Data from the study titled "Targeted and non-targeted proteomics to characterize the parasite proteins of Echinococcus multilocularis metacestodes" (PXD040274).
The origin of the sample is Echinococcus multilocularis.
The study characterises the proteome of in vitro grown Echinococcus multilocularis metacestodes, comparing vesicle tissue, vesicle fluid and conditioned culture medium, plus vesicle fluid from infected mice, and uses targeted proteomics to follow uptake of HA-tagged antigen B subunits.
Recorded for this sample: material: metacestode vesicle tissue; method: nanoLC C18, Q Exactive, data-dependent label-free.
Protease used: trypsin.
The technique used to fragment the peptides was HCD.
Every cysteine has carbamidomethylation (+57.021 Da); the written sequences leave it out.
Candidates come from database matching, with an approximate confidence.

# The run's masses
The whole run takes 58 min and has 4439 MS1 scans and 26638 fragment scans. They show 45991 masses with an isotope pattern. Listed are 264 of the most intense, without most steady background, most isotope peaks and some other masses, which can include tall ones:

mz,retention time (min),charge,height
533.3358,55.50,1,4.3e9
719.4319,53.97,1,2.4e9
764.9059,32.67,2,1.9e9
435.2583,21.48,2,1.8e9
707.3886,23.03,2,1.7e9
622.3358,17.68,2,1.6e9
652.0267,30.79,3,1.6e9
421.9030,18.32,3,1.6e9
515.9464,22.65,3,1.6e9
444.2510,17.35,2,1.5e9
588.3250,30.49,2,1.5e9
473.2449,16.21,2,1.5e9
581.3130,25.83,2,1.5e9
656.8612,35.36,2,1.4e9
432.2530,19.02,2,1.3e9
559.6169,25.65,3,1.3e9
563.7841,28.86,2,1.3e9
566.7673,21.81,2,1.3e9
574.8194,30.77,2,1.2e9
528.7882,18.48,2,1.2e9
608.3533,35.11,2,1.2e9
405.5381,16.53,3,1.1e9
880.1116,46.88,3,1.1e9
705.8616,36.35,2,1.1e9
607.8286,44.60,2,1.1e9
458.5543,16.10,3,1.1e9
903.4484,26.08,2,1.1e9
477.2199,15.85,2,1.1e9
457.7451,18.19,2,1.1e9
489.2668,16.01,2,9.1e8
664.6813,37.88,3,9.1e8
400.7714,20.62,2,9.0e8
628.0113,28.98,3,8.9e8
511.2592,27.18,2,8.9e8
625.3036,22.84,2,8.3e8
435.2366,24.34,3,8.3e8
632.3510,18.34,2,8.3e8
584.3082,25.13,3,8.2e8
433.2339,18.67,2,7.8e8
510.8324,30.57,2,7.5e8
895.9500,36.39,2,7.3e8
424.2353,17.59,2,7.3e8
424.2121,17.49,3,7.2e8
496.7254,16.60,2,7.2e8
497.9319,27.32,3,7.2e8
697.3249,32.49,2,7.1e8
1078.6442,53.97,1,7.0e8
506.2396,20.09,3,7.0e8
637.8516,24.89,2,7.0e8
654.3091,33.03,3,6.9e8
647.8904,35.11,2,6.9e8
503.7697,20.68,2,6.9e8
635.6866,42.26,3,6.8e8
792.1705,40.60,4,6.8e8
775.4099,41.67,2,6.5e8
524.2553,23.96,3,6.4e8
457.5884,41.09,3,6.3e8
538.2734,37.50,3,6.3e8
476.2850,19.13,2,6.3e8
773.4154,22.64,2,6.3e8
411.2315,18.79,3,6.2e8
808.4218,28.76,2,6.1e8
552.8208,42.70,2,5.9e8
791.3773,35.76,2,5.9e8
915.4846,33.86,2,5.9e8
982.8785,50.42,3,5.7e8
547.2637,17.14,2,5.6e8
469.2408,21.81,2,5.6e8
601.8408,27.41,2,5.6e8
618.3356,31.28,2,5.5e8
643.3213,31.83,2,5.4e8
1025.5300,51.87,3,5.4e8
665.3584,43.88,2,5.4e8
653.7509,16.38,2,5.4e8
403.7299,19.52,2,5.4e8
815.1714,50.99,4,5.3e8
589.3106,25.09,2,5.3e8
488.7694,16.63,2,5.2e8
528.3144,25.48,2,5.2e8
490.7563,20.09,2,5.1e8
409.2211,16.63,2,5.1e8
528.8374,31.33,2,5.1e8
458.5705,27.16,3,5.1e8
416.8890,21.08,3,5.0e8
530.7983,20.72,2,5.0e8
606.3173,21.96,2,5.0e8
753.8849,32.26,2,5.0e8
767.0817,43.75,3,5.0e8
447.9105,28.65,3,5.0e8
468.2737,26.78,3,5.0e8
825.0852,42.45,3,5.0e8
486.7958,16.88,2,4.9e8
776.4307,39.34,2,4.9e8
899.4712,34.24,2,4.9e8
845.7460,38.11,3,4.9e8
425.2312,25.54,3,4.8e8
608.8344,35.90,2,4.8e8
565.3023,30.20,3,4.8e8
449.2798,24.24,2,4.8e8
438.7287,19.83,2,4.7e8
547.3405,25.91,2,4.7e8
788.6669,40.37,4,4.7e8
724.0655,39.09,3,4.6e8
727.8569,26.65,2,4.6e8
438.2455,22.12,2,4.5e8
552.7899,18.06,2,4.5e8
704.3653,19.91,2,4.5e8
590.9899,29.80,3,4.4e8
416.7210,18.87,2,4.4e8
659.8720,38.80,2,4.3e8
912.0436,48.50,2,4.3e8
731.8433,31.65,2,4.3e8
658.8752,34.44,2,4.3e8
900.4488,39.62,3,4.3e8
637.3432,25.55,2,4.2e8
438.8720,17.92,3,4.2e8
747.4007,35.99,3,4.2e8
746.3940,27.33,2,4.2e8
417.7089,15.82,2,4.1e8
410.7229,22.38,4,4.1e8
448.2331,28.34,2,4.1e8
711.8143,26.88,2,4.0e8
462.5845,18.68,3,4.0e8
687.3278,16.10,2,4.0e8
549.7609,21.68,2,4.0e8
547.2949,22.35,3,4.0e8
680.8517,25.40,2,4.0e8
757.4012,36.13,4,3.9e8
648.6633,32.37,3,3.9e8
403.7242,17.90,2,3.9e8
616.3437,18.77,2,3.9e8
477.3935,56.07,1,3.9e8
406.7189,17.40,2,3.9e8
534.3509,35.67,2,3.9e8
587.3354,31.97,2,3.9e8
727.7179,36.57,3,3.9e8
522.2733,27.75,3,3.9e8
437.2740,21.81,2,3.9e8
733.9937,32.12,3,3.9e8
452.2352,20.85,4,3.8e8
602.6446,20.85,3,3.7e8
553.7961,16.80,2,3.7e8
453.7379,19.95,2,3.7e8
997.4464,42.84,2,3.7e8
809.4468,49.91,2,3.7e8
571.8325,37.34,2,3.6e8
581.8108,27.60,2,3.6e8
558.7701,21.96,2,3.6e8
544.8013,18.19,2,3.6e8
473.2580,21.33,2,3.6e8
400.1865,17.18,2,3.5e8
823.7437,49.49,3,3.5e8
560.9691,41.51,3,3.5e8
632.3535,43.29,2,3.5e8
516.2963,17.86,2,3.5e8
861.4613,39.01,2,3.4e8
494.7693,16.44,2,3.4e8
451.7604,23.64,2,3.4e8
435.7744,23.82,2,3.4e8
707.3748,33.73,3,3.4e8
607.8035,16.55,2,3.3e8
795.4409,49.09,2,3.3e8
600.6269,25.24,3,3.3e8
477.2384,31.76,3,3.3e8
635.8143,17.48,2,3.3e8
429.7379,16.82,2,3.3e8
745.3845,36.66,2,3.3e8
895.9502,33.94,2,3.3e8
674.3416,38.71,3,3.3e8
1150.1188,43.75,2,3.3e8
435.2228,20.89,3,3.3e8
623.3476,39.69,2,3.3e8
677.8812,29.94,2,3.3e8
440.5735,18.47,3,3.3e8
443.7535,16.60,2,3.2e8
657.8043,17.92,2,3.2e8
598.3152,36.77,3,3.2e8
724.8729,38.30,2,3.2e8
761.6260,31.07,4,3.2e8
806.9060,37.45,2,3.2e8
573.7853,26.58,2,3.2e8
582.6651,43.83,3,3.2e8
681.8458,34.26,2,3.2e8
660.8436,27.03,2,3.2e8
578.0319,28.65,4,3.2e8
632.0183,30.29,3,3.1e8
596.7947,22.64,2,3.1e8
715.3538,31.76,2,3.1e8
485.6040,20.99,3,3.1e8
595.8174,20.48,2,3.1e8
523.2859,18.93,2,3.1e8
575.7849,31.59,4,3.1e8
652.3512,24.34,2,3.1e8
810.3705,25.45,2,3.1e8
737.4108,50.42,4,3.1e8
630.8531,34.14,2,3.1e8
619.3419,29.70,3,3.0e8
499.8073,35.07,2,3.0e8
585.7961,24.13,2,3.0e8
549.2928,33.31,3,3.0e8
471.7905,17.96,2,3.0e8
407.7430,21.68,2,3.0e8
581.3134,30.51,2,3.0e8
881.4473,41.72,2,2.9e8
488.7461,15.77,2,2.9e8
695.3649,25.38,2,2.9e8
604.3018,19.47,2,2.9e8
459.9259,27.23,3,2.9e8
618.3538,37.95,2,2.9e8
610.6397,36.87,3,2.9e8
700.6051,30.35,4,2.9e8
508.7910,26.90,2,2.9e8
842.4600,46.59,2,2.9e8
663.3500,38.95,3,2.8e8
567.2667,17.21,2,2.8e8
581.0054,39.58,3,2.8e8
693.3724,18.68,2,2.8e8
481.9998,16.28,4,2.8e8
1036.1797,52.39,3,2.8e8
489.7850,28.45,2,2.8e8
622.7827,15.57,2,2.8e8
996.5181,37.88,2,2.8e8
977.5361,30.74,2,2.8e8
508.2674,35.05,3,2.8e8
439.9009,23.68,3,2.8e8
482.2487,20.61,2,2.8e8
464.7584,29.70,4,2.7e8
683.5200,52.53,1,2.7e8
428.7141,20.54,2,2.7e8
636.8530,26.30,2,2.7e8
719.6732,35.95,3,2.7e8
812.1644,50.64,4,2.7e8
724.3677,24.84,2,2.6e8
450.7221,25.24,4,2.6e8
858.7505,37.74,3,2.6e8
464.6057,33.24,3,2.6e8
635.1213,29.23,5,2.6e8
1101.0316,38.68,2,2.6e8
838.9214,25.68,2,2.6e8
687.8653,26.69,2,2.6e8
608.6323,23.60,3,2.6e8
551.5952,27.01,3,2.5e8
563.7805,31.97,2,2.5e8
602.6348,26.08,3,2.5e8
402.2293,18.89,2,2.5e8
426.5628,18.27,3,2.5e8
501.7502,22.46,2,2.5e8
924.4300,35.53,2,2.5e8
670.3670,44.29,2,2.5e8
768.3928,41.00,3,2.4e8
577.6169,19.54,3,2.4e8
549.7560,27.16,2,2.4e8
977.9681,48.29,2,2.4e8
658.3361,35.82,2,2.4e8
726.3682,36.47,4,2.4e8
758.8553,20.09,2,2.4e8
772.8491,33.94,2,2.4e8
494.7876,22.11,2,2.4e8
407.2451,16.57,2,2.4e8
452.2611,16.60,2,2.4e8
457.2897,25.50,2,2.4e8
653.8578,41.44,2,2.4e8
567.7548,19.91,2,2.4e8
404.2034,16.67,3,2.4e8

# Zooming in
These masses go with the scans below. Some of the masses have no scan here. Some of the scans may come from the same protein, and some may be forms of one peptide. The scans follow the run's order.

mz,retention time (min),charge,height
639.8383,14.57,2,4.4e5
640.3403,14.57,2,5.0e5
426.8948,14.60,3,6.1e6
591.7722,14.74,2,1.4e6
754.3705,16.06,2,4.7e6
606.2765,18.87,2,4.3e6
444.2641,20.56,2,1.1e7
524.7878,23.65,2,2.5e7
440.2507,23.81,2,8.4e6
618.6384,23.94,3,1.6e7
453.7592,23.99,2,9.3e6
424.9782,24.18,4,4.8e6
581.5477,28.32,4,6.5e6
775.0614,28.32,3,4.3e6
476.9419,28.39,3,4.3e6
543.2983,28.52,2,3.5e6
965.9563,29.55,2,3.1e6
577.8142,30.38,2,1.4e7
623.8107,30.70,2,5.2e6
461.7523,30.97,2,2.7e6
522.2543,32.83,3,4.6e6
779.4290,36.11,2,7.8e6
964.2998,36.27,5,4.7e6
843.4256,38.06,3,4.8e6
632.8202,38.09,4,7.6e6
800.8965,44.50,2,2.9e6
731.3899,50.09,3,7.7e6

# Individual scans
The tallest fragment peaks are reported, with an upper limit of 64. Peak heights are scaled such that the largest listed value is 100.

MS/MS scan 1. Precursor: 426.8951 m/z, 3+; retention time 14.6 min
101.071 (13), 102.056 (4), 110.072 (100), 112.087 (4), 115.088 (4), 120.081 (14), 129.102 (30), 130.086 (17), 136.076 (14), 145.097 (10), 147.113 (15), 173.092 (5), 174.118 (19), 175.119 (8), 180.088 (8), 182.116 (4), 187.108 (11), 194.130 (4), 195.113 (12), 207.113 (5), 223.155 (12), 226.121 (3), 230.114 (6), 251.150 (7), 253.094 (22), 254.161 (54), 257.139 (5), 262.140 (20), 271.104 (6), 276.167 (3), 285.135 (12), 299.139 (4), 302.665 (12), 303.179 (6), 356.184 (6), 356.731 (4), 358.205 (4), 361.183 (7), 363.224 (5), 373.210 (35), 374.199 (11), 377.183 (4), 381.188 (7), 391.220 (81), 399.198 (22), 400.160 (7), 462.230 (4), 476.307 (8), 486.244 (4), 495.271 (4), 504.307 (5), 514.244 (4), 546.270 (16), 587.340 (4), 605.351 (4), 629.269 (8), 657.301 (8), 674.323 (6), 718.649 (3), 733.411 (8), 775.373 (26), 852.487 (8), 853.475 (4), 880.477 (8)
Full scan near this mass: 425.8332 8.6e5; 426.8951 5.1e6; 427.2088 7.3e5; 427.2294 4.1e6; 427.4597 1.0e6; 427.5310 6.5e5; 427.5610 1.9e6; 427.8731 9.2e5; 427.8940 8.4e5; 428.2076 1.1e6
Assignments: 147.113 -> y1 +K, 262.140 -> y2 +D, 399.198 -> y3 +H, 546.270 -> y4 +F, 674.323 -> y5 +Q, 775.373 -> y6 +T, 254.161 -> b2 +RP, 391.220 -> b3 +H, 504.307 -> b4 +I, 605.351 -> b5 +T, 303.179 -> b5²⁺, 733.411 -> b6 +Q, 880.477 -> b7 +F, 129.102 -> y1-H2O, 130.086 -> y1-NH3, 381.188 -> y3-H2O, 657.301 -> y5-NH3, 373.210 -> b3-H2O, 187.108 -> b3-H2O²⁺, 587.340 -> b5-H2O, 358.205 -> b6-H2O²⁺, 363.224 -> a3, 476.307 -> a4, 852.487 -> a7, 223.155 -> internal HI-CO, 230.114 -> internal TQ, 251.150 -> internal HI, 253.094 -> internal HD, 257.139 -> internal FH-CO, 285.135 -> internal FH, 377.183 -> internal TQF, 400.160 -> internal FHD, 514.244 -> internal TQFH, 101.071 -> Imm-Q, 110.072 -> Imm-H, 112.087 -> Imm-R-NH3, 120.081 -> Imm-F
Top candidate: RPHITQFHDK, probability 99%

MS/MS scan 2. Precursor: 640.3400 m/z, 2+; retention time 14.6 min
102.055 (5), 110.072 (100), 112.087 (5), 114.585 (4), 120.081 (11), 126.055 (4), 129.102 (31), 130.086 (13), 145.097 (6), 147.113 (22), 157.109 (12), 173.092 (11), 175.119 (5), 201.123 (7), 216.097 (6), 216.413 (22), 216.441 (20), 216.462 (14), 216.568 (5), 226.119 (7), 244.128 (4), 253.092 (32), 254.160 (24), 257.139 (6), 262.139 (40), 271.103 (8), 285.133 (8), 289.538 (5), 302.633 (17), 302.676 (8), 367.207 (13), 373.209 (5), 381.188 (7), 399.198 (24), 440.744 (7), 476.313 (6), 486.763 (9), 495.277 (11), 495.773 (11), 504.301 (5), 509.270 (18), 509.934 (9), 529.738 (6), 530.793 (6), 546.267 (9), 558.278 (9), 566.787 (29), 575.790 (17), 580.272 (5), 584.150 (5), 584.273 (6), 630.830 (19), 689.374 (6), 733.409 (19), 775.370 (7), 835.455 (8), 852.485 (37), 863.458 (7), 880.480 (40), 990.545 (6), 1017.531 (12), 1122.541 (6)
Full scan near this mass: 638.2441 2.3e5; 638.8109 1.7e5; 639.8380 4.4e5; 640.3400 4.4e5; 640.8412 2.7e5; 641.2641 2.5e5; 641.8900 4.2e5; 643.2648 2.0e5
Assignments: 147.113 -> y1 +K, 262.139 -> y2 +D, 399.198 -> y3 +H, 546.267 -> y4 +F, 775.370 -> y6 +TQ, 254.160 -> b2 +RP, 504.301 -> b4 +HI, 733.409 -> b6 +TQ, 367.207 -> b6²⁺, 880.480 -> b7 +F, 440.744 -> b7²⁺, 1017.531 -> b8 +H, 509.270 -> b8²⁺, 566.787 -> b9²⁺ +D, 129.102 -> y1-H2O, 130.086 -> y1-NH3, 244.128 -> y2-H2O, 381.188 -> y3-H2O, 373.209 -> b3-H2O, 863.458 -> b7-NH3, 558.278 -> b9-NH3²⁺, 852.485 -> a7, 630.830 -> parent-H2O²⁺, 253.092 -> internal HD, 257.139 -> internal FH-CO, 285.133 -> internal FH, 110.072 -> Imm-H, 112.087 -> Imm-R-NH3, 120.081 -> Imm-F
Top candidate: RPHITQFHDK as its M+1 isotope, probability 99%

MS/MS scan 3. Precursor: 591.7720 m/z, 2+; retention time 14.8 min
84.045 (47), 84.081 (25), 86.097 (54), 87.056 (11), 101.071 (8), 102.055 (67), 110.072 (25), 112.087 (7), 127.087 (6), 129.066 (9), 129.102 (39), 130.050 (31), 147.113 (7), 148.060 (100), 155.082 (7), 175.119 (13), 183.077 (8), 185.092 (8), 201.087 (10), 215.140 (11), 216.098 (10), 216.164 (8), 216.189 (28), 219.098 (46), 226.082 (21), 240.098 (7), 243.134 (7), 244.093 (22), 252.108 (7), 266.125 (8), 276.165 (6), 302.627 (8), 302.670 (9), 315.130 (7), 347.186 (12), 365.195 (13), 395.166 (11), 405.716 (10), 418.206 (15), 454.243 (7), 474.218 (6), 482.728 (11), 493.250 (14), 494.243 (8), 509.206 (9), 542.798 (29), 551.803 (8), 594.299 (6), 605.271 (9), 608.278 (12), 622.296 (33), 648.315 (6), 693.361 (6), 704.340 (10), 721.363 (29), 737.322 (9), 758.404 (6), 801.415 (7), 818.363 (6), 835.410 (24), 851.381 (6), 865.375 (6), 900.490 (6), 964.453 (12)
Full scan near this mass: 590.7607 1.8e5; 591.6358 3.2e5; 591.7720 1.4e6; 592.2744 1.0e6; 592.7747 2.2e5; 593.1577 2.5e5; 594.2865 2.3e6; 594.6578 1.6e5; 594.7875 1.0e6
Assignments: 148.060 -> y1 +E, 219.098 -> y2 +A, 818.363 -> y7, 365.195 -> b3 +INH, 493.250 -> b4 +Q, 622.296 -> b5 +E, 721.363 -> b6 +V, 835.410 -> b7 +N, 418.206 -> b7²⁺, 964.453 -> b8 +E, 482.728 -> b8²⁺, 130.050 -> y1-H2O, 201.087 -> y2-H2O, 347.186 -> b3-H2O, 605.271 -> b5-NH3, 704.340 -> b6-NH3, 474.218 -> b8-NH3²⁺, 594.299 -> a5, 216.098 -> internal NE-CO, 226.082 -> internal NE-H2O, 244.093 -> internal NE, 252.108 -> internal NH, 266.125 -> internal HQ, 315.130 -> internal NEA, 395.166 -> internal HQE, 84.045 -> Imm-E-H2O, 86.097 -> Imm-L/I, 87.056 -> Imm-N, 101.071 -> Imm-Q, 102.055 -> Imm-E, 110.072 -> Imm-H
Top candidate: INHQEVNEAE, probability 99%

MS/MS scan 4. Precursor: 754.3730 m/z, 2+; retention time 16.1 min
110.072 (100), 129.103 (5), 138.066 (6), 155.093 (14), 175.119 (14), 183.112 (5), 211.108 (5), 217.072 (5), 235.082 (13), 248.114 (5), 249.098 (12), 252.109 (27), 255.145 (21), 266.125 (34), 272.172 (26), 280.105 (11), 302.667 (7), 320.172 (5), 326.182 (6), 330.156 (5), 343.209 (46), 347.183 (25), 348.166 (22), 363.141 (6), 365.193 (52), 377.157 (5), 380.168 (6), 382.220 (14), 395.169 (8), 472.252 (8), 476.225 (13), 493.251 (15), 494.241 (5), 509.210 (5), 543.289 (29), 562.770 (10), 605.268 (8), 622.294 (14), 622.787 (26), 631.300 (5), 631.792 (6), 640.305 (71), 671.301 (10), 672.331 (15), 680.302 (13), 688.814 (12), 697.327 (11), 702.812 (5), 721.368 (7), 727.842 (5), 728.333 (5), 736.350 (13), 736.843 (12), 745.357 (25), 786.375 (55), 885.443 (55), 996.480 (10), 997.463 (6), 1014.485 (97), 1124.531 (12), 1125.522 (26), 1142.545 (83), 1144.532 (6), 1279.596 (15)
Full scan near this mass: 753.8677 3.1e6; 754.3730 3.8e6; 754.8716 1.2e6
Assignments: 175.119 -> y1 +R, 272.172 -> y2 +P, 343.209 -> y3 +A, 472.252 -> y4 +E, 543.289 -> y5 +A, 672.331 -> y6 +E, 786.375 -> y7 +N, 885.443 -> y8 +V, 1014.485 -> y9 +E, 1142.545 -> y10 +Q, 1279.596 -> y11 +H, 640.305 -> y11²⁺, 697.327 -> y12²⁺ +N, 365.193 -> b3 +INH, 493.251 -> b4 +Q, 622.294 -> b5 +E, 721.368 -> b6 +V, 255.145 -> y2-NH3, 326.182 -> y3-NH3, 996.480 -> y9-H2O, 997.463 -> y9-NH3, 1124.531 -> y10-H2O, 1125.522 -> y10-NH3, 562.770 -> y10-H2O²⁺, 631.300 -> y11-H2O²⁺, 631.792 -> y11-NH3²⁺, 688.814 -> y12-NH3²⁺, 211.108 -> b2-NH3, 347.183 -> b3-H2O, 348.166 -> b3-NH3, 476.225 -> b4-NH3, 605.268 -> b5-NH3, 745.357 -> parent-NH3²⁺, 252.109 -> internal NH, 266.125 -> internal HQ, 377.157 -> internal HQE-H2O, 380.168 -> internal NHQ, 395.169 -> internal HQE, 509.210 -> internal NHQE, 110.072 -> Imm-H
Top candidate: INHQEVNEAEAPR as its M+1 isotope, probability 99%

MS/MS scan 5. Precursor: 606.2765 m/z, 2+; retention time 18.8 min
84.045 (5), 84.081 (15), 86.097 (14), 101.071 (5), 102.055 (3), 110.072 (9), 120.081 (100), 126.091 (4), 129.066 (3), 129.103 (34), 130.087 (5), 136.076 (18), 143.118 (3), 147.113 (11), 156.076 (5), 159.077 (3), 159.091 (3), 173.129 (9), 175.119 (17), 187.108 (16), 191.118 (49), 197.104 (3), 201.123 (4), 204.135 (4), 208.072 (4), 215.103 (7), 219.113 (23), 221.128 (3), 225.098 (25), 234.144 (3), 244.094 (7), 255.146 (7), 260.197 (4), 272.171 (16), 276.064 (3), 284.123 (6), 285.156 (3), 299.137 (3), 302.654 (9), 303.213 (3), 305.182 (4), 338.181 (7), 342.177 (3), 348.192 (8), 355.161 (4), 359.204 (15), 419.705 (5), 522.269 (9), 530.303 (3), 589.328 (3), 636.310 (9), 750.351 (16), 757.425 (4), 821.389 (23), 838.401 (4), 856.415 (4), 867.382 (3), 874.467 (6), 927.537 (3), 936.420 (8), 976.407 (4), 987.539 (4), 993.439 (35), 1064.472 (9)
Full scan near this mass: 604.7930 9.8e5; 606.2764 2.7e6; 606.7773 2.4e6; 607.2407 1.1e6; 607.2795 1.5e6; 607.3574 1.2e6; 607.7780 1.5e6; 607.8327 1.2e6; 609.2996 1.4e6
Assignments: 175.119 -> y1 +R, 272.171 -> y2 +P, 359.204 -> y3 +S, 522.269 -> y4 +Y, 636.310 -> y5 +N, 750.351 -> y6 +N, 821.389 -> y7 +A, 936.420 -> y8 +D, 993.439 -> y9 +G, 1064.472 -> y10 +A, 219.113 -> b2 +FA, 255.146 -> y2-NH3, 342.177 -> y3-NH3, 976.407 -> y9-NH3, 191.118 -> a2, 101.071 -> internal AG-CO, 129.066 -> internal AG, 244.094 -> internal AGD, 120.081 -> Imm-F, 136.076 -> Imm-Y
Top candidate: FAGDANNYSPR, probability 99%
Further peaks fit a co-eluting peptide: SHLGLDGQVTGK [z=2] - 147.113 -> y1, 204.135 -> y2, 225.098 -> b2, 305.182 -> y3, 338.181 -> b3, 589.328 -> y6, 874.467 -> y9

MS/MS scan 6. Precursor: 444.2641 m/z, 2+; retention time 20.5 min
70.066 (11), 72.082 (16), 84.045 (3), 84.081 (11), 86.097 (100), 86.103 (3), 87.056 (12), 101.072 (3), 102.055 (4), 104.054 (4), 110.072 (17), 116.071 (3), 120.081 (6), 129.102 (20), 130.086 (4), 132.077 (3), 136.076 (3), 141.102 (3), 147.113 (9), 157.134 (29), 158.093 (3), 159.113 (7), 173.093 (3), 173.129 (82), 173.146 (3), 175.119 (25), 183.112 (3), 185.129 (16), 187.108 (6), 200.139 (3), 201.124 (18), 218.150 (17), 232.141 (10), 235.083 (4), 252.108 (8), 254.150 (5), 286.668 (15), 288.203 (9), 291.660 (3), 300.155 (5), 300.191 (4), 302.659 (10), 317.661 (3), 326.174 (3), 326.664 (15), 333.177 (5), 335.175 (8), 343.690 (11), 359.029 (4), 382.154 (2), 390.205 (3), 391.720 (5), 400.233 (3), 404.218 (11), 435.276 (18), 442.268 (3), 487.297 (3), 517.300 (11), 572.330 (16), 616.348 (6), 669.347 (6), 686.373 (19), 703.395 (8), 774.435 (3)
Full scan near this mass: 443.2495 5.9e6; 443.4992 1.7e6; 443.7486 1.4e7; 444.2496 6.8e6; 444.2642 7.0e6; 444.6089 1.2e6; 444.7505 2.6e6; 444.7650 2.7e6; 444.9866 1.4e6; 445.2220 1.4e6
Assignments: 147.113 -> y1 +K, 218.150 -> y2 +A, 333.177 -> y3 +D, 404.218 -> y4 +A, 517.300 -> y5 +I, 703.395 -> y7 +SV, 774.435 -> y8 +A, 185.129 -> b2 +LA, 129.102 -> y1-H2O, 130.086 -> y1-NH3, 200.139 -> y2-H2O, 201.124 -> y2-NH3, 686.373 -> y7-NH3, 343.690 -> y7-NH3²⁺, 254.150 -> b3-H2O, 157.134 -> a2, 159.113 -> internal SV-CO, 187.108 -> internal SV, 300.155 -> internal IAD, 300.191 -> internal SVI, 72.082 -> Imm-V, 84.081 -> Imm-K-NH3, 86.097 -> Imm-L/I
Top candidate: LASVIADAK, probability 99%

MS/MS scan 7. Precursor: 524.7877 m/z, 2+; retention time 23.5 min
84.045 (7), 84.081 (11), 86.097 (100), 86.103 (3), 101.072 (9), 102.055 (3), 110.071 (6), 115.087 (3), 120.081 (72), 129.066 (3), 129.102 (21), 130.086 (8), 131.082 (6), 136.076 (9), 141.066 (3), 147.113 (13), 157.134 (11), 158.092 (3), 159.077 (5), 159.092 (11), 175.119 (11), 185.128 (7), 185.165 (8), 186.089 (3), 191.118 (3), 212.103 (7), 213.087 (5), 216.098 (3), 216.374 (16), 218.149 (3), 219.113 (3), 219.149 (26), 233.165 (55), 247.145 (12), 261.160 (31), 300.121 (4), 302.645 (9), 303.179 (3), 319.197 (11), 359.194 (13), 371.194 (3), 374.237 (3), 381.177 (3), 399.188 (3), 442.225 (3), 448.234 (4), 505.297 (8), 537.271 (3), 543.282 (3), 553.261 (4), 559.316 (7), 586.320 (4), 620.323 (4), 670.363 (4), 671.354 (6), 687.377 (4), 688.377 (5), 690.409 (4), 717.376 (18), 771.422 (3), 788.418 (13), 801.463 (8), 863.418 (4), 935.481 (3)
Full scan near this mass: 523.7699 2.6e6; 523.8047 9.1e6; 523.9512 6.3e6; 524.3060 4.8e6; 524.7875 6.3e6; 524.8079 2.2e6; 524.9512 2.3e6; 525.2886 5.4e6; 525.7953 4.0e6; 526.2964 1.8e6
Assignments: 147.113 -> y1 +K, 218.149 -> y2 +A, 319.197 -> y3 +T, 505.297 -> y5 +SV, 620.323 -> y6 +D, 717.376 -> y7 +P, 359.194 -> y7²⁺, 788.418 -> y8 +A, 935.481 -> y9 +F, 261.160 -> b2 +IF, 129.102 -> y1-H2O, 130.086 -> y1-NH3, 233.165 -> a2, 191.118 -> internal FA-CO, 213.087 -> internal PD, 219.113 -> internal FA, 300.121 -> internal PDS, 399.188 -> internal PDSV, 84.081 -> Imm-K-NH3, 86.097 -> Imm-L/I, 120.081 -> Imm-F
Top candidate: IFAPDSVTAK, probability 99%

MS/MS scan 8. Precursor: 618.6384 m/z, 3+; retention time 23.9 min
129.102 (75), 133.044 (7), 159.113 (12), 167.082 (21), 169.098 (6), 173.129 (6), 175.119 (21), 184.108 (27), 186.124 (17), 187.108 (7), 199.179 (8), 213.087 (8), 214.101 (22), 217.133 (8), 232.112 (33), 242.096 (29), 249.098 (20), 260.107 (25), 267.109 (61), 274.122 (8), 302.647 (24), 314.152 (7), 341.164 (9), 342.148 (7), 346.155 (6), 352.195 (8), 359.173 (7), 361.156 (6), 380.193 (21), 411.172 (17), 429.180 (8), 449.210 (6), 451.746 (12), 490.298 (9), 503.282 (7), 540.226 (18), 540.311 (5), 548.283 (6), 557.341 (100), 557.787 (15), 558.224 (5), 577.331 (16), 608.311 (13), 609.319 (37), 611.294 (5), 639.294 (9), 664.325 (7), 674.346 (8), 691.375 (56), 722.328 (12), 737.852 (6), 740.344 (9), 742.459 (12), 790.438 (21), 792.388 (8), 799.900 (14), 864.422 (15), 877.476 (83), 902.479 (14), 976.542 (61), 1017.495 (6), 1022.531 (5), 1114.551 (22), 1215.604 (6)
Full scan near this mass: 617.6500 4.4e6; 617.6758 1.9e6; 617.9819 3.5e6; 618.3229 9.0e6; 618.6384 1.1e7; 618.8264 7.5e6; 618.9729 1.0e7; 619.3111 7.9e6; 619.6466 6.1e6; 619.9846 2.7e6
Assignments: 175.119 -> y1 +R, 557.341 -> y5, 742.459 -> y7 +GK, 902.479 -> y8 +C, 451.746 -> y8²⁺, 1017.495 -> y9 +D, 1114.551 -> y10 +P, 557.787 -> y10²⁺, 1215.604 -> y11 +T, 608.311 -> y11²⁺, 737.852 -> y13²⁺ +CV, 267.109 -> b2 +(+42.01)-SH, 380.193 -> b3 +I, 540.226 -> b4 +C, 639.294 -> b5 +V, 740.344 -> b6 +T, 186.124 -> y3-H2O²⁺, 540.311 -> y5-NH3, 249.098 -> b2-H2O, 722.328 -> b6-H2O, 352.195 -> a3, 611.294 -> a5, 346.155 -> internal CGK, 361.156 -> internal CVT, 133.044 -> Imm-C(cam)
Top candidate: (+42.01)-SHICVTPDCGKPATLR, probability 99%

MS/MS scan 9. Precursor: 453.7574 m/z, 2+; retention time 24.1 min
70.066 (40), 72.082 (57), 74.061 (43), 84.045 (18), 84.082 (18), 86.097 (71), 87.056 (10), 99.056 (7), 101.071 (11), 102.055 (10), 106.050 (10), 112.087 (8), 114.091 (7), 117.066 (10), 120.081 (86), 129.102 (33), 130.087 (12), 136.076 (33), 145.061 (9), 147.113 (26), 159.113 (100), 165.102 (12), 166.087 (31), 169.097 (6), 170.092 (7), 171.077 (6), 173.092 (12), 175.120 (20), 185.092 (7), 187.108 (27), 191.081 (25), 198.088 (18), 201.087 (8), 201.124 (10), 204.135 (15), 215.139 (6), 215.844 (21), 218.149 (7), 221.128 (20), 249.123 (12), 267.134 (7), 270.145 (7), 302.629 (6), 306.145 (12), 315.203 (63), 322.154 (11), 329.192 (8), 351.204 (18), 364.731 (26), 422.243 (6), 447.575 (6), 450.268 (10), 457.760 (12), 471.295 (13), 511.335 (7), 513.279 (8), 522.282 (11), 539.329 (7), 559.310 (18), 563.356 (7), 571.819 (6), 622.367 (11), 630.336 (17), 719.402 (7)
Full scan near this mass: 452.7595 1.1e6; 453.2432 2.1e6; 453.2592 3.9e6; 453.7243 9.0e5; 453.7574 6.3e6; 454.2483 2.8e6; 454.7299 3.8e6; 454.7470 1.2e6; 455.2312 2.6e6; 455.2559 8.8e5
Assignments: 166.087 -> y1 +F, 267.134 -> y2 +T, 173.092 -> b2 +TA, 329.192 -> b3 +R, 539.329 -> b5 +PL, 249.123 -> y2-H2O, 622.367 -> b6-H2O, 74.061 -> a1, 511.335 -> a5, 70.066 -> Imm-P, 86.097 -> Imm-L/I, 112.087 -> Imm-R-NH3, 120.081 -> Imm-F
Top candidate: TARPLTTF, probability 70% / SVTFGVPAK as its M+1 isotope, probability 10% / something else, probability 20%

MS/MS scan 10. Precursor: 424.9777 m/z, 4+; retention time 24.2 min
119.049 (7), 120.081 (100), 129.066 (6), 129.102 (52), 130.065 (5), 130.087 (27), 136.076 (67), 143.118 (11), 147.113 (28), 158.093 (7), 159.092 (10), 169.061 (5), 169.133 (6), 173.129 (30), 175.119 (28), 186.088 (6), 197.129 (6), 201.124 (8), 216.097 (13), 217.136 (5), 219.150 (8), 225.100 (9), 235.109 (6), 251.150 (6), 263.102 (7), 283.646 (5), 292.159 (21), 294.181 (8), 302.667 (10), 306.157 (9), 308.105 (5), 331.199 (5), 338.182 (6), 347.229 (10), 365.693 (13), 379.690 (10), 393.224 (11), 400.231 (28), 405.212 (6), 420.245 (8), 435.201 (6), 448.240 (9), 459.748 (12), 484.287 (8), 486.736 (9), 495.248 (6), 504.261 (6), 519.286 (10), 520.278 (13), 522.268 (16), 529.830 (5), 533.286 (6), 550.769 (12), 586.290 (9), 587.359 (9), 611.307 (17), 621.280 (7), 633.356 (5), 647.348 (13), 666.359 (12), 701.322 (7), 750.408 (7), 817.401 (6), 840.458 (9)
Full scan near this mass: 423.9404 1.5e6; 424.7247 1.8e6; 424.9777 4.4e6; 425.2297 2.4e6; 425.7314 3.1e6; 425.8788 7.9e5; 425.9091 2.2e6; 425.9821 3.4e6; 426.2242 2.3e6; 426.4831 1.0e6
Assignments: 147.113 -> y1 +K, 347.229 -> y3 +SL, 484.287 -> y4 +H, 840.458 -> y7 +DQL, 611.307 -> b5, 306.157 -> b5²⁺, 379.690 -> b6²⁺ +F, 486.736 -> b8²⁺ +VD, 550.769 -> b9²⁺ +Q, 405.212 -> b10³⁺ +L, 129.102 -> y1-H2O, 130.087 -> y1-NH3, 338.182 -> internal LHS, 448.240 -> internal GRPH, 120.081 -> Imm-F, 136.076 -> Imm-Y
Top candidate: YGRPHFVDQLHSLK, probability 99%

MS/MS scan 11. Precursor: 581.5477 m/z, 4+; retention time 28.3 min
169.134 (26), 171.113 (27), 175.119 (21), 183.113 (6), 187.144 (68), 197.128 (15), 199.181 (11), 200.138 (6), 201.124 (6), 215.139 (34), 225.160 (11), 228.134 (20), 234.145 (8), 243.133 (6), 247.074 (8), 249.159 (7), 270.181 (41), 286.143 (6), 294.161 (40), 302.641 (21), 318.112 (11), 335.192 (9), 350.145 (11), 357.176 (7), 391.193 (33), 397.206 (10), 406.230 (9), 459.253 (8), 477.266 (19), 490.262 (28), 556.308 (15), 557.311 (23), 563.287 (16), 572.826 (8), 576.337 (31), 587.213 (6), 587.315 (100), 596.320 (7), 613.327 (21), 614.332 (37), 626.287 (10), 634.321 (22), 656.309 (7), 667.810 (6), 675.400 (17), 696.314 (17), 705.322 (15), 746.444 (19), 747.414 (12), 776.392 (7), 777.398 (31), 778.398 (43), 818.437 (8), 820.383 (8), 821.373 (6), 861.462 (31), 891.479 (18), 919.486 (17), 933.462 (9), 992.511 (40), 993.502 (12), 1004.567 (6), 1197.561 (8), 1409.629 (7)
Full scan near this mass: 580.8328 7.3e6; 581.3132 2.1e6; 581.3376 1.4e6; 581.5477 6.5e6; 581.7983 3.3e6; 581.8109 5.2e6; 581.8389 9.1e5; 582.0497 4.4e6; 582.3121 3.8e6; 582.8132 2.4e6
Assignments: 175.119 -> y1 +R, 391.193 -> y3 +SE, 490.262 -> y4 +V, 587.315 -> y5 +P, 294.161 -> y5²⁺, 215.139 -> b2 +TI, 197.128 -> b2-H2O, 187.144 -> a2, 350.145 -> internal PDH
Top candidate: TIPDHIARPDYADTGIPVSER, probability 90%
Further peaks fit a co-eluting peptide: AVMDAVVAATSK [z=2] - 171.113 -> b2, 234.145 -> y2, 335.192 -> y3, 406.230 -> y4, 477.266 -> y5, 576.337 -> y6, 675.400 -> y7, 746.444 -> y8, 992.511 -> y10

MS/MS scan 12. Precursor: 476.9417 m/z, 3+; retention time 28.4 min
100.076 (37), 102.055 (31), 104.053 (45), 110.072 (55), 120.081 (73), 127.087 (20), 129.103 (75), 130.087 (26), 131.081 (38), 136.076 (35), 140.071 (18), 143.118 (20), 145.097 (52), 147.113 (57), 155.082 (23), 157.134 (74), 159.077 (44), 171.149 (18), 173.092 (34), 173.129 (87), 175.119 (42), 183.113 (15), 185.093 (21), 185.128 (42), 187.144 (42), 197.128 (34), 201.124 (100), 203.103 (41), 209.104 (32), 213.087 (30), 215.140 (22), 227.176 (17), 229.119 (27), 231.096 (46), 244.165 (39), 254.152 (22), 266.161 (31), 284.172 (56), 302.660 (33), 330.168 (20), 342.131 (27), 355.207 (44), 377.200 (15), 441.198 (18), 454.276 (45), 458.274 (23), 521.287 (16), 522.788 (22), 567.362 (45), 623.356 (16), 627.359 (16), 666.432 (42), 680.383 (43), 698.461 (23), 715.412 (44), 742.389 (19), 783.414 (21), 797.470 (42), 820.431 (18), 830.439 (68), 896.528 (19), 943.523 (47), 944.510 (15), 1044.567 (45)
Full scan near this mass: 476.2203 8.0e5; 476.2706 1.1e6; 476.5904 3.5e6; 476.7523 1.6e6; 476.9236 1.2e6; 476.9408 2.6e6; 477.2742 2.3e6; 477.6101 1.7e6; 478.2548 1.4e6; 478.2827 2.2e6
Assignments: 147.113 -> y1 +K, 244.165 -> y2 +P, 715.412 -> y6, 830.439 -> y7 +D, 943.523 -> y8 +L, 1044.567 -> y9 +T, 522.788 -> y9²⁺, 185.128 -> b2 +IA, 129.103 -> y1-H2O, 130.087 -> y1-NH3, 254.152 -> b3-H2O, 157.134 -> a2, 330.168 -> internal TLD
Top candidate: IASLTLDSDRLPK, probability 99%
Further peaks fit a co-eluting peptide: ATETEVMVIVAHK [z=3] - 173.092 -> b2, 284.172 -> y2, 355.207 -> y3, 454.276 -> y4, 567.362 -> y5, 666.432 -> y6, 797.470 -> y7

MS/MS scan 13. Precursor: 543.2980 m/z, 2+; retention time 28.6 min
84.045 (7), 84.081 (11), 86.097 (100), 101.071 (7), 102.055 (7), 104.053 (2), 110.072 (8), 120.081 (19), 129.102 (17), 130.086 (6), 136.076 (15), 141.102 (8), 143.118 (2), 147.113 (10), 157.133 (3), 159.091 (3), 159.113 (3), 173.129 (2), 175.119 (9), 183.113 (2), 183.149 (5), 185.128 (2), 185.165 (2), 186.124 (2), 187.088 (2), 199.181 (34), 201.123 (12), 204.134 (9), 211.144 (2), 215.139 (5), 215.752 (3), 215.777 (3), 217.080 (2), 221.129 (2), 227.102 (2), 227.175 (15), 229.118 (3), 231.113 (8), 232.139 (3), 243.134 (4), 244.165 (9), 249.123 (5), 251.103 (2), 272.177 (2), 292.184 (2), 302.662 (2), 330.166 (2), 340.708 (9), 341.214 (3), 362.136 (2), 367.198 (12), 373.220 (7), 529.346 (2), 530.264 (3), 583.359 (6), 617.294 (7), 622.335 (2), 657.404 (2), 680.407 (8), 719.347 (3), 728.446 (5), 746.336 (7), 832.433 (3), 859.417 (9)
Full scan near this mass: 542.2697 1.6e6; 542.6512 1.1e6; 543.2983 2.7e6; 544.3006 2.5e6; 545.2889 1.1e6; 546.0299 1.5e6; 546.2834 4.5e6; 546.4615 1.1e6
Assignments: 147.113 -> y1 +K, 204.134 -> y2 +G, 367.198 -> y3 +Y, 530.264 -> y4 +Y, 617.294 -> y5 +S, 746.336 -> y6 +E, 859.417 -> y7 +I, 227.175 -> b2 +IL, 129.102 -> y1-H2O, 130.086 -> y1-NH3, 186.124 -> y2-H2O, 199.181 -> a2, 215.139 -> internal IE-CO, 217.080 -> internal ES, 243.134 -> internal IE, 251.103 -> internal SY, 330.166 -> internal IES, 84.045 -> Imm-E-H2O, 84.081 -> Imm-K-NH3, 86.097 -> Imm-L/I, 102.055 -> Imm-E, 136.076 -> Imm-Y
Top candidate: ILIESYYGK, probability 99%

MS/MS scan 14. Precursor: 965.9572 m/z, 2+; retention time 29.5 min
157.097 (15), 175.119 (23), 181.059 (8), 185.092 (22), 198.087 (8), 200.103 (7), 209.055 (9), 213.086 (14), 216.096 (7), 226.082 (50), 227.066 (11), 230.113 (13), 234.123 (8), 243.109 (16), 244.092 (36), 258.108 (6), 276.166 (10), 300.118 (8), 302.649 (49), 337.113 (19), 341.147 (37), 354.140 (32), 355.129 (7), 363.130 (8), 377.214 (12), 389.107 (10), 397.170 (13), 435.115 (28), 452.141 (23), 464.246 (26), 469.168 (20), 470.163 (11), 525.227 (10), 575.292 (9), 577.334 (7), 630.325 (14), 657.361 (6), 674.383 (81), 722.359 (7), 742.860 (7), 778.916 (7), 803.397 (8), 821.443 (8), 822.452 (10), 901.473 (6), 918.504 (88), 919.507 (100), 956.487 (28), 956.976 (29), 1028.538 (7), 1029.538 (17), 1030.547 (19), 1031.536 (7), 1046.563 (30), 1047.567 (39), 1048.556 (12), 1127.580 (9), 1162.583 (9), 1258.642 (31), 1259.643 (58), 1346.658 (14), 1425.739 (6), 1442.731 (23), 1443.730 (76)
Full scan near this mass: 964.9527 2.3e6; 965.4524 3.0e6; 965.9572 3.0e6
Assignments: 175.119 -> y1 +R, 276.166 -> y2 +T, 377.214 -> y3 +T, 464.246 -> y4 +S, 577.334 -> y5 +L, 674.383 -> y6 +P, 918.504 -> y8 +PF, 1046.563 -> y9 +Q, 1258.642 -> y11 +PD, 1442.731 -> y13 +PS, 244.092 -> b2 +EN, 657.361 -> y6-NH3, 901.473 -> y8-NH3, 1029.538 -> y9-NH3, 226.082 -> b2-H2O, 227.066 -> b2-NH3, 354.140 -> b3-H2O, 355.129 -> b3-NH3, 469.168 -> b4-H2O, 216.096 -> a2, 300.118 -> internal DPS, 341.147 -> internal QDP, 397.170 -> internal DPSP, 525.227 -> internal PSPDQ, 919.507 -> y8 isotope, 1030.547 -> y9-NH3 isotope, 1047.567 -> y9 isotope, 1259.643 -> y11 isotope, 1443.730 -> y13 isotope
Top candidate: ENQDPSPDQPFPLSTTR as its M+2 isotope, probability 95%

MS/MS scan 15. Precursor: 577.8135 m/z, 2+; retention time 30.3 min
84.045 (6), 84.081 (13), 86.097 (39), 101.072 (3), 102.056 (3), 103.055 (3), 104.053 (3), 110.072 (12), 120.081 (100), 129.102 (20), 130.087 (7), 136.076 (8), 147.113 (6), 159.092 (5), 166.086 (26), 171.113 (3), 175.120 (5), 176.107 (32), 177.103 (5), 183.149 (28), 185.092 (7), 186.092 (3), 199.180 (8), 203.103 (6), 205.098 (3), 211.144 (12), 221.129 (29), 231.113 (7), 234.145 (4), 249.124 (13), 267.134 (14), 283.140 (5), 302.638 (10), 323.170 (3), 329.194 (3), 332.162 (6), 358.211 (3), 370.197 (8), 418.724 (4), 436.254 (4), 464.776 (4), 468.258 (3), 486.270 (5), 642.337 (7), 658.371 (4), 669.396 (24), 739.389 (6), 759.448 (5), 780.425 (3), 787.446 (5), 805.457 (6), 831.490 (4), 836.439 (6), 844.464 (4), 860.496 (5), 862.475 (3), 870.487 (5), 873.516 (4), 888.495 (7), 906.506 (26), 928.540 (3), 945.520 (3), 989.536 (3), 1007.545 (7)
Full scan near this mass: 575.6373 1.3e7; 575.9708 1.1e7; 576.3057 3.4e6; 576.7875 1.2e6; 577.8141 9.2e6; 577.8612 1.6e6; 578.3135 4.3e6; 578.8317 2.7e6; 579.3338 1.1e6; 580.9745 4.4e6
Assignments: 166.086 -> y1 +F, 267.134 -> y2 +T, 805.457 -> y7, 906.506 -> y8 +T, 1007.545 -> y9 +T, 249.124 -> b2 +FT, 787.446 -> b7, 888.495 -> b8 +T, 989.536 -> b9 +T, 231.113 -> b2-H2O, 332.162 -> b3-H2O, 870.487 -> b8-H2O, 486.270 -> b9-H2O²⁺, 221.129 -> a2, 759.448 -> a7, 860.496 -> a8, 183.149 -> internal PL-CO, 185.092 -> internal TT-H2O, 203.103 -> internal TT, 211.144 -> internal PL, 329.194 -> internal TAR, 86.097 -> Imm-L/I, 120.081 -> Imm-F
Top candidate: FTTARPLTTF, probability 99%

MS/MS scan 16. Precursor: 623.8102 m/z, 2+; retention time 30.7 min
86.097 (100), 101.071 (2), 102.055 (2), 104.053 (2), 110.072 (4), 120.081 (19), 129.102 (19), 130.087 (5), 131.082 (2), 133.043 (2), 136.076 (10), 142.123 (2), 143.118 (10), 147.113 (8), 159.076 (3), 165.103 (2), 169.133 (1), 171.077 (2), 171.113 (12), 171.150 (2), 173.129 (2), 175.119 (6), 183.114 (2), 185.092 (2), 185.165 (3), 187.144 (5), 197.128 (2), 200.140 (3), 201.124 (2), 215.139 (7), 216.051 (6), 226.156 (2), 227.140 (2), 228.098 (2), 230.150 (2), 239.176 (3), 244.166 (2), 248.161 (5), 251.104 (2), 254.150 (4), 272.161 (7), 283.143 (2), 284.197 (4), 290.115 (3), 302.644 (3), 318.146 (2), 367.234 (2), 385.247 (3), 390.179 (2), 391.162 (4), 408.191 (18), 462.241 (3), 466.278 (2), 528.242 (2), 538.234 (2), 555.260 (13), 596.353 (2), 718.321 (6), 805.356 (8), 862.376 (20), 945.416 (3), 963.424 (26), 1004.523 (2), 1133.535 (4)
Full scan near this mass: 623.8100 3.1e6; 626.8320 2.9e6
Assignments: 147.113 -> y1 +K, 248.161 -> y2 +T, 408.191 -> y3 +C, 555.260 -> y4 +F, 718.321 -> y5 +Y, 805.356 -> y6 +S, 862.376 -> y7 +G, 963.424 -> y8 +T, 1133.535 -> y10 +GI, 171.113 -> b2 +LG, 284.197 -> b3 +I, 385.247 -> b4 +T, 129.102 -> y1-H2O, 130.087 -> y1-NH3, 230.150 -> y2-H2O, 390.179 -> y3-H2O, 391.162 -> y3-NH3, 538.234 -> y4-NH3, 945.416 -> y8-H2O, 367.234 -> b4-H2O, 143.118 -> a2, 131.082 -> internal TG-CO, 159.076 -> internal TG, 187.144 -> internal IT-CO, 197.128 -> internal IT-H2O, 215.139 -> internal IT, 251.104 -> internal SY, 254.150 -> internal GIT-H2O, 272.161 -> internal GIT, 86.097 -> Imm-L/I, 120.081 -> Imm-F, 133.043 -> Imm-C(cam), 136.076 -> Imm-Y
Top candidate: LGITGSYFCTK, probability 99%

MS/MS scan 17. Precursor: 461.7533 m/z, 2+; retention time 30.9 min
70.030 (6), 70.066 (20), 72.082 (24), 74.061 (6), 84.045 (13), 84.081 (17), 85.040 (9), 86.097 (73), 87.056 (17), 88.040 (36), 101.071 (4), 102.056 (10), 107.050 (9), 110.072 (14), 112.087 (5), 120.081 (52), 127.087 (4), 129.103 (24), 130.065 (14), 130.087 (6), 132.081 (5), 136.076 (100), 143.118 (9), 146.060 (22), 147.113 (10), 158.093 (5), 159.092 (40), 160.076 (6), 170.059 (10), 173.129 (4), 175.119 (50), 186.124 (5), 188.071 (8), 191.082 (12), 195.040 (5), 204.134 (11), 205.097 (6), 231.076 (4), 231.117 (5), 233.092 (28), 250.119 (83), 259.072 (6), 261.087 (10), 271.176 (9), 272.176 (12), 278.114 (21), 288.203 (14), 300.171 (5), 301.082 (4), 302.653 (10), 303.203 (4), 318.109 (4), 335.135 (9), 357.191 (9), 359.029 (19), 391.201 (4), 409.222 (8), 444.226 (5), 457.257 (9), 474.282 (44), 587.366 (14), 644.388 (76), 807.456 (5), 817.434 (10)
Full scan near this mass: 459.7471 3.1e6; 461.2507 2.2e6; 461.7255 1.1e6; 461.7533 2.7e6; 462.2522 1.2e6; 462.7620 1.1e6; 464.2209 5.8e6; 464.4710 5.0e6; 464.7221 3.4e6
Assignments: 175.119 -> y1 +R, 288.203 -> y2 +I, 474.282 -> y3 +W, 587.366 -> y4 +I, 644.388 -> y5 +G, 807.456 -> y6 +Y, 278.114 -> b2 +NY, 335.135 -> b3 +G, 158.093 -> y1-NH3, 271.176 -> y2-NH3, 457.257 -> y3-NH3, 261.087 -> b2-NH3, 318.109 -> b3-NH3, 87.056 -> a1, 250.119 -> a2, 272.176 -> internal IW-CO, 300.171 -> internal IW, 357.191 -> internal GIW, 86.097 -> Imm-L/I, 112.087 -> Imm-R-NH3, 136.076 -> Imm-Y, 159.092 -> Imm-W
Top candidate: NYGIWIR as its M+1 isotope, probability 99%

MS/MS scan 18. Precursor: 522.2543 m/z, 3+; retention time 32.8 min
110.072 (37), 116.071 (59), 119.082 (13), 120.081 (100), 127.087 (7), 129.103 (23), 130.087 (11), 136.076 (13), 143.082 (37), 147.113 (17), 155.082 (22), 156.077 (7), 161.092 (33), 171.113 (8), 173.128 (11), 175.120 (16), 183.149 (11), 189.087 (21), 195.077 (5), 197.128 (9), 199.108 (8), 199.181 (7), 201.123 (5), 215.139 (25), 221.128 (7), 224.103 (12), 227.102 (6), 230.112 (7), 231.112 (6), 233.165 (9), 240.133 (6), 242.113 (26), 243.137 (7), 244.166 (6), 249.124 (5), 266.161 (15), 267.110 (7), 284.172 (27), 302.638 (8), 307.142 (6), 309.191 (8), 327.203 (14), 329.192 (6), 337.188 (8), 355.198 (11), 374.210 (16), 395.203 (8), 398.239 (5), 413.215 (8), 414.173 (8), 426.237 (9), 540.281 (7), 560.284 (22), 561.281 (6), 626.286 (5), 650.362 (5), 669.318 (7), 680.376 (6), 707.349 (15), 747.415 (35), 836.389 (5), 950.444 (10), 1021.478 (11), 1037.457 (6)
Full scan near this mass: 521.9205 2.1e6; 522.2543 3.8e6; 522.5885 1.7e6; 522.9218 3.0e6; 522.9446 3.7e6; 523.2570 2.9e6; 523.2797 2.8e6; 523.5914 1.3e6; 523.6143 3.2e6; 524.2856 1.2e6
Assignments: 147.113 -> y1 +K, 284.172 -> y2 +H, 413.215 -> y3 +E, 560.284 -> y4 +F, 707.349 -> y5 +F, 836.389 -> y6 +E, 950.444 -> y7 +N, 1021.478 -> y8 +A, 189.087 -> b2 +ST, 129.103 -> y1-H2O, 130.087 -> y1-NH3, 266.161 -> y2-H2O, 395.203 -> y3-H2O, 161.092 -> a2, 224.103 -> internal PGS-H2O, 242.113 -> internal PGS, 355.198 -> internal PGSI, 426.237 -> internal PGSIA, 540.281 -> internal PGSIAN, 110.072 -> Imm-H, 120.081 -> Imm-F
Top candidate: STPGSIANEFFEHK as its M+1 isotope, probability 99%

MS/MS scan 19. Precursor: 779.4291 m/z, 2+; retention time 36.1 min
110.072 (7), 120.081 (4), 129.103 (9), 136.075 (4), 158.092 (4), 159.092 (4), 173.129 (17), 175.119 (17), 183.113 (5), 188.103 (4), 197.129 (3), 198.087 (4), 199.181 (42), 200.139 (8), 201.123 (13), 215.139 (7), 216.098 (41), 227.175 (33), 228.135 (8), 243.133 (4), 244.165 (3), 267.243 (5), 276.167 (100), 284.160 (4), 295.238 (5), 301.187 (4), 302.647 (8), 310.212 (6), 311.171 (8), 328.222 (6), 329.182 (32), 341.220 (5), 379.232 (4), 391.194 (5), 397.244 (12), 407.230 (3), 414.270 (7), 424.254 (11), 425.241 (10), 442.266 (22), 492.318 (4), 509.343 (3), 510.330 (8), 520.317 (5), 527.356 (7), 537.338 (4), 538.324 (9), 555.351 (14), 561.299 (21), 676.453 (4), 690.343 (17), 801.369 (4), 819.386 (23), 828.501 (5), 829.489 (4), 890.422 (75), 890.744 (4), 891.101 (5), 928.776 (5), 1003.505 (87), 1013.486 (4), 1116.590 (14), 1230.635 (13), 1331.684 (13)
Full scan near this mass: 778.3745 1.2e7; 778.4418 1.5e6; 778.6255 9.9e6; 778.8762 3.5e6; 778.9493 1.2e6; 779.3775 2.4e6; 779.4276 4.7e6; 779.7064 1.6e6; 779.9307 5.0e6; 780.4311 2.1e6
Assignments: 175.119 -> y1 +R, 276.167 -> y2 +T, 391.194 -> y3 +D, 561.299 -> y5 +GI, 690.343 -> y6 +E, 819.386 -> y7 +E, 890.422 -> y8 +A, 1003.505 -> y9 +I, 1116.590 -> y10 +I, 1230.635 -> y11 +N, 1331.684 -> y12 +T, 227.175 -> b2 +LL, 328.222 -> b3 +T, 442.266 -> b4 +N, 555.351 -> b5 +I, 158.092 -> y1-NH3, 801.369 -> y7-H2O, 310.212 -> b3-H2O, 424.254 -> b4-H2O, 425.241 -> b4-NH3, 537.338 -> b5-H2O, 538.324 -> b5-NH3, 199.181 -> a2, 414.270 -> a4, 527.356 -> a5, 188.103 -> internal TN-CO, 197.129 -> internal LT-H2O, 198.087 -> internal TN-H2O, 200.139 -> internal NI-CO, 215.139 -> internal LT, 216.098 -> internal TN, 228.135 -> internal NI, 311.171 -> internal LTN-H2O, 329.182 -> internal LTN, 341.220 -> internal NII
Top candidate: LLTNIIAEEGIDTR, probability 99%

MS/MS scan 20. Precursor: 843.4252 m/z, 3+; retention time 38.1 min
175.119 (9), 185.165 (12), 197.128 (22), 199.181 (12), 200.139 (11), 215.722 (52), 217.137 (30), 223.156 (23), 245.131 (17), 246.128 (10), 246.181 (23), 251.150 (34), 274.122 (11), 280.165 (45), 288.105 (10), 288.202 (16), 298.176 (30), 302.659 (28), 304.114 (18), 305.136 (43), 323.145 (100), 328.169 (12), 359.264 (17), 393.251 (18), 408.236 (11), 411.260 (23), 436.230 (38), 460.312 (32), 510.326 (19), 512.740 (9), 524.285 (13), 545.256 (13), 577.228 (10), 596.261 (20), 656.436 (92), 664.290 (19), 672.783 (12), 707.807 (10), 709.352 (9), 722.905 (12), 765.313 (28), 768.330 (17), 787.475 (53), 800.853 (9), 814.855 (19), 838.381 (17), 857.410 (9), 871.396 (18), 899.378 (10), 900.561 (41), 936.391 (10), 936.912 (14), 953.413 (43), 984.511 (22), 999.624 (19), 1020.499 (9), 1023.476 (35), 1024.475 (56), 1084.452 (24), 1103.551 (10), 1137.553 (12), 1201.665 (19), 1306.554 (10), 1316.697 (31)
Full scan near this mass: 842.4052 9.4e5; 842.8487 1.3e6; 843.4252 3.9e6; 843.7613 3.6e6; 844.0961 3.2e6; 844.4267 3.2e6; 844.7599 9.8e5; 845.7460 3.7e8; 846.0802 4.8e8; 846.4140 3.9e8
Assignments: 246.181 -> y2 +VK, 359.264 -> y3 +L, 460.312 -> y4 +T, 656.436 -> y6 +PV, 787.475 -> y7 +M, 900.561 -> y8 +I, 999.624 -> y9 +V, 1316.697 -> y12 +DSD, 722.905 -> y13²⁺ +K, 1103.551 -> y19²⁺, 323.145 -> b3 +NAH, 436.230 -> b4 +I, 596.261 -> b5 +C, 709.352 -> b6 +L, 838.381 -> b7 +E, 953.413 -> b8 +D, 1084.452 -> b9 +M, 664.290 -> b11²⁺ +KD, 707.807 -> b12²⁺ +S, 765.313 -> b13²⁺ +D, 814.855 -> b14²⁺ +V, 871.396 -> b15²⁺ +I, 936.912 -> b16²⁺ +M, 305.136 -> b3-H2O, 936.391 -> b8-NH3, 408.236 -> a4, 197.128 -> internal PV, 217.137 -> internal IM-CO, 223.156 -> internal HI-CO, 245.131 -> internal IM, 246.128 -> internal IC-CO, 251.150 -> internal HI, 274.122 -> internal IC, 280.165 -> internal PVT-H2O, 298.176 -> internal PVT, 328.169 -> internal MPV, 411.260 -> internal PVTL, 510.326 -> internal PVTLV
Top candidate: NAHICLEDMKDSDVIMPVTLVK, probability 99%

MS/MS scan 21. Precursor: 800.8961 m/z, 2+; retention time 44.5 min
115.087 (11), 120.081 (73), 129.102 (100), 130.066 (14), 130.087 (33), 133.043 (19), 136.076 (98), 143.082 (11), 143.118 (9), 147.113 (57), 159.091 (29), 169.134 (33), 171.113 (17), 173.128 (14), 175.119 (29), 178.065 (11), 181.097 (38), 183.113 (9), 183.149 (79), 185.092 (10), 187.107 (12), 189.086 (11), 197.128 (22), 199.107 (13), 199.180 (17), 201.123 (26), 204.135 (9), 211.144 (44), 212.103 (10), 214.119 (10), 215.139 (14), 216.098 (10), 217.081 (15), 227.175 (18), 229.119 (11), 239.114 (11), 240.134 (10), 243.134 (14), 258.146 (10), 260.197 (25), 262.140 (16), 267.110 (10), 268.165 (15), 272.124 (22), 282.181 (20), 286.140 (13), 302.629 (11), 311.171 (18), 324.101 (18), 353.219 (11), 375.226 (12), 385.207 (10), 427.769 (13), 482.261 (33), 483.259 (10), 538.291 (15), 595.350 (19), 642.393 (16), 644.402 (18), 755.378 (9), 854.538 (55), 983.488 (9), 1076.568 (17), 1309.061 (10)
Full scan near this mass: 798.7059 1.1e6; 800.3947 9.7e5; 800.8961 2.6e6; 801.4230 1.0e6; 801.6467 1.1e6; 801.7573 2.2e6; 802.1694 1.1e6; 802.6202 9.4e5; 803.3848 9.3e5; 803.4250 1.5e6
Assignments: no assignments
Top candidate: no peptide assigned

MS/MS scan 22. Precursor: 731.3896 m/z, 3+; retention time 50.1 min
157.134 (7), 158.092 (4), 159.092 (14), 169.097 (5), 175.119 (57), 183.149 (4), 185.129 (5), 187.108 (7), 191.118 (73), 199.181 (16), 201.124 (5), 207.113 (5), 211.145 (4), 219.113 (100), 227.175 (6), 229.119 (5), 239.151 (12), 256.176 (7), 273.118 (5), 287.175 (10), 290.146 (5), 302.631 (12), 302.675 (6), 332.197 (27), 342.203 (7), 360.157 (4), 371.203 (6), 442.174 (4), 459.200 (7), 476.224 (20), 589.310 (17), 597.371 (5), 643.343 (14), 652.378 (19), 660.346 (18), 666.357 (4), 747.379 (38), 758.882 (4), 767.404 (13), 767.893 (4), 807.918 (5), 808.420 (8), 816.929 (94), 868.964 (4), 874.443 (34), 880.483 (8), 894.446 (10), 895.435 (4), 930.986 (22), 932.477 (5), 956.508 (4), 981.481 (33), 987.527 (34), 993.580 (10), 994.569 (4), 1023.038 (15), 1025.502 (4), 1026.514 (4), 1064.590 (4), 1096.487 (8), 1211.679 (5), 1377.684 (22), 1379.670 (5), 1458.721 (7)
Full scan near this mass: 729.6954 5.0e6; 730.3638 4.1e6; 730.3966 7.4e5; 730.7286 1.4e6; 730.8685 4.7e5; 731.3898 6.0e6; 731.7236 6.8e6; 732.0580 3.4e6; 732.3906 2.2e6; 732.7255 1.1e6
Assignments: 175.119 -> y1 +R, 290.146 -> y2 +D, 476.224 -> y3 +W, 589.310 -> y4 +L, 660.346 -> y5 +A, 747.379 -> y6 +S, 894.446 -> y7 +F, 981.481 -> y8 +S, 1377.684 -> y12, 816.929 -> y14²⁺ +VR, 874.443 -> y15²⁺ +D, 930.986 -> y16²⁺ +L, 987.527 -> y17²⁺ +L, 1023.038 -> y18²⁺ +A, 219.113 -> b2 +FA, 332.197 -> b3 +L, 1211.679 -> b11, 158.092 -> y1-NH3, 273.118 -> y2-NH3, 459.200 -> y3-NH3, 758.882 -> y13-NH3²⁺, 807.918 -> y14-H2O²⁺, 808.420 -> y14-NH3²⁺, 191.118 -> a2, 157.134 -> internal AL-CO, 169.097 -> internal PA, 185.129 -> internal AL, 199.181 -> internal LL-CO, 201.124 -> internal LD-CO, 227.175 -> internal LL, 229.119 -> internal LD, 256.176 -> internal VR, 342.203 -> internal LLD, 371.203 -> internal DVR, 159.092 -> Imm-W
Top candidate: FALLDVRPALDSFSALWDR, probability 99%

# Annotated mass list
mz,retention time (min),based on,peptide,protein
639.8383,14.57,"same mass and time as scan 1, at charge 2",RPHITQFHDK,60S ribosomal protein L18a (A0A068Y5B4)
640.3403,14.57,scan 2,RPHITQFHDK as its M+1 isotope,60S ribosomal protein L18a (A0A068Y5B4)
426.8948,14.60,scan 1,RPHITQFHDK,60S ribosomal protein L18a (A0A068Y5B4)
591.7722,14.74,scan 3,INHQEVNEAE,Expressed conserved protein (A0A068YFD4)
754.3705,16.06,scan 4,INHQEVNEAEAPR as its M+1 isotope,Expressed conserved protein (A0A068YFD4)
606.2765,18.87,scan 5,FAGDANNYSPR,Holocytochrome c-type synthase (A0A068YF64)
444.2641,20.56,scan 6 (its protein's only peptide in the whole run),LASVIADAK,Translational activator of cytochrome c oxidase (A0A068Y4G6) (rests on one peptide)
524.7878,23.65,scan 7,IFAPDSVTAK,60S ribosomal protein L18a (A0A068Y5B4)
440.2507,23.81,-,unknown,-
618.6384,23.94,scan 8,(+42.01)-SHICVTPDCGKPATLR,Methionine aminopeptidase (A0A068Y9T0)
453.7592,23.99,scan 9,TARPLTTF (uncertain),"60S ribosomal protein L18a (A0A068Y5B4), if the peptide is right"
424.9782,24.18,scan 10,YGRPHFVDQLHSLK,Methionine aminopeptidase (A0A068Y9T0)
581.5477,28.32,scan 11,TIPDHIARPDYADTGIPVSER,Methionine aminopeptidase (A0A068Y9T0)
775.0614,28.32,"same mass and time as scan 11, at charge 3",TIPDHIARPDYADTGIPVSER,Methionine aminopeptidase (A0A068Y9T0)
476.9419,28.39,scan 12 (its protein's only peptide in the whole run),IASLTLDSDRLPK,Expressed conserved protein (A0A068Y9X7) (rests on one peptide)
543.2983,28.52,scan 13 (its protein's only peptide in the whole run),ILIESYYGK,Small ribosomal subunit protein eS17 (A0A068XUF3) (rests on one peptide)
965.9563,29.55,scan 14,ENQDPSPDQPFPLSTTR as its M+2 isotope,Holocytochrome c-type synthase (A0A068YF64)
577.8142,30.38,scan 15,FTTARPLTTF,60S ribosomal protein L18a (A0A068Y5B4)
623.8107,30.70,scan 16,LGITGSYFCTK,Methionine aminopeptidase (A0A068Y9T0)
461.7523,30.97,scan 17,NYGIWIR as its M+1 isotope,60S ribosomal protein L18a (A0A068Y5B4)
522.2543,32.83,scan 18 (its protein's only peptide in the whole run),STPGSIANEFFEHK as its M+1 isotope,Translational activator of cytochrome c oxidase (A0A068Y4G6) (rests on one peptide)
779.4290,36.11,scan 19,LLTNIIAEEGIDTR,Expressed conserved protein (A0A068YFD4)
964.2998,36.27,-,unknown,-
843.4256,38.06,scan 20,NAHICLEDMKDSDVIMPVTLVK,Expressed conserved protein (A0A068YFD4)
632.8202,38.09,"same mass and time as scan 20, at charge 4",NAHICLEDMKDSDVIMPVTLVK,Expressed conserved protein (A0A068YFD4)
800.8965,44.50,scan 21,unknown,-
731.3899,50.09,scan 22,FALLDVRPALDSFSALWDR,Holocytochrome c-type synthase (A0A068YF64)

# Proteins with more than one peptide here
- Scans 1, 2, 7, 15 and 17: 4 peptides of 60S ribosomal protein L18a (A0A068Y5B4). These scans cover residues 32-41, 77-83, 139-148 and 167-176 of its 176 residues. Scan 9 may belong here too.
- Scans 3, 4, 19 and 20: 4 peptides of Expressed conserved protein (EmuJ_000865600, A0A068YFD4). These scans cover residues 32-53, 248-260 and 275-288 of its 449 residues.
- Scans 5, 14 and 22: 3 peptides of Holocytochrome c-type synthase (EmuJ_000965700, A0A068YF64). These scans cover residues 41-57, 141-151 and 196-214 of its 233 residues.
- Scans 6 and 18: 2 peptides of Translational activator of cytochrome c oxidase (EmuJ_000441100, A0A068Y4G6). These scans cover residues 86-94 and 158-171 of its 283 residues.
- Scans 8, 10, 11 and 16: 4 peptides of Methionine aminopeptidase (EmuJ_000923200, A0A068Y9T0). These scans cover residues 2-17, 24-34, 80-100 and 392-405 of its 423 residues.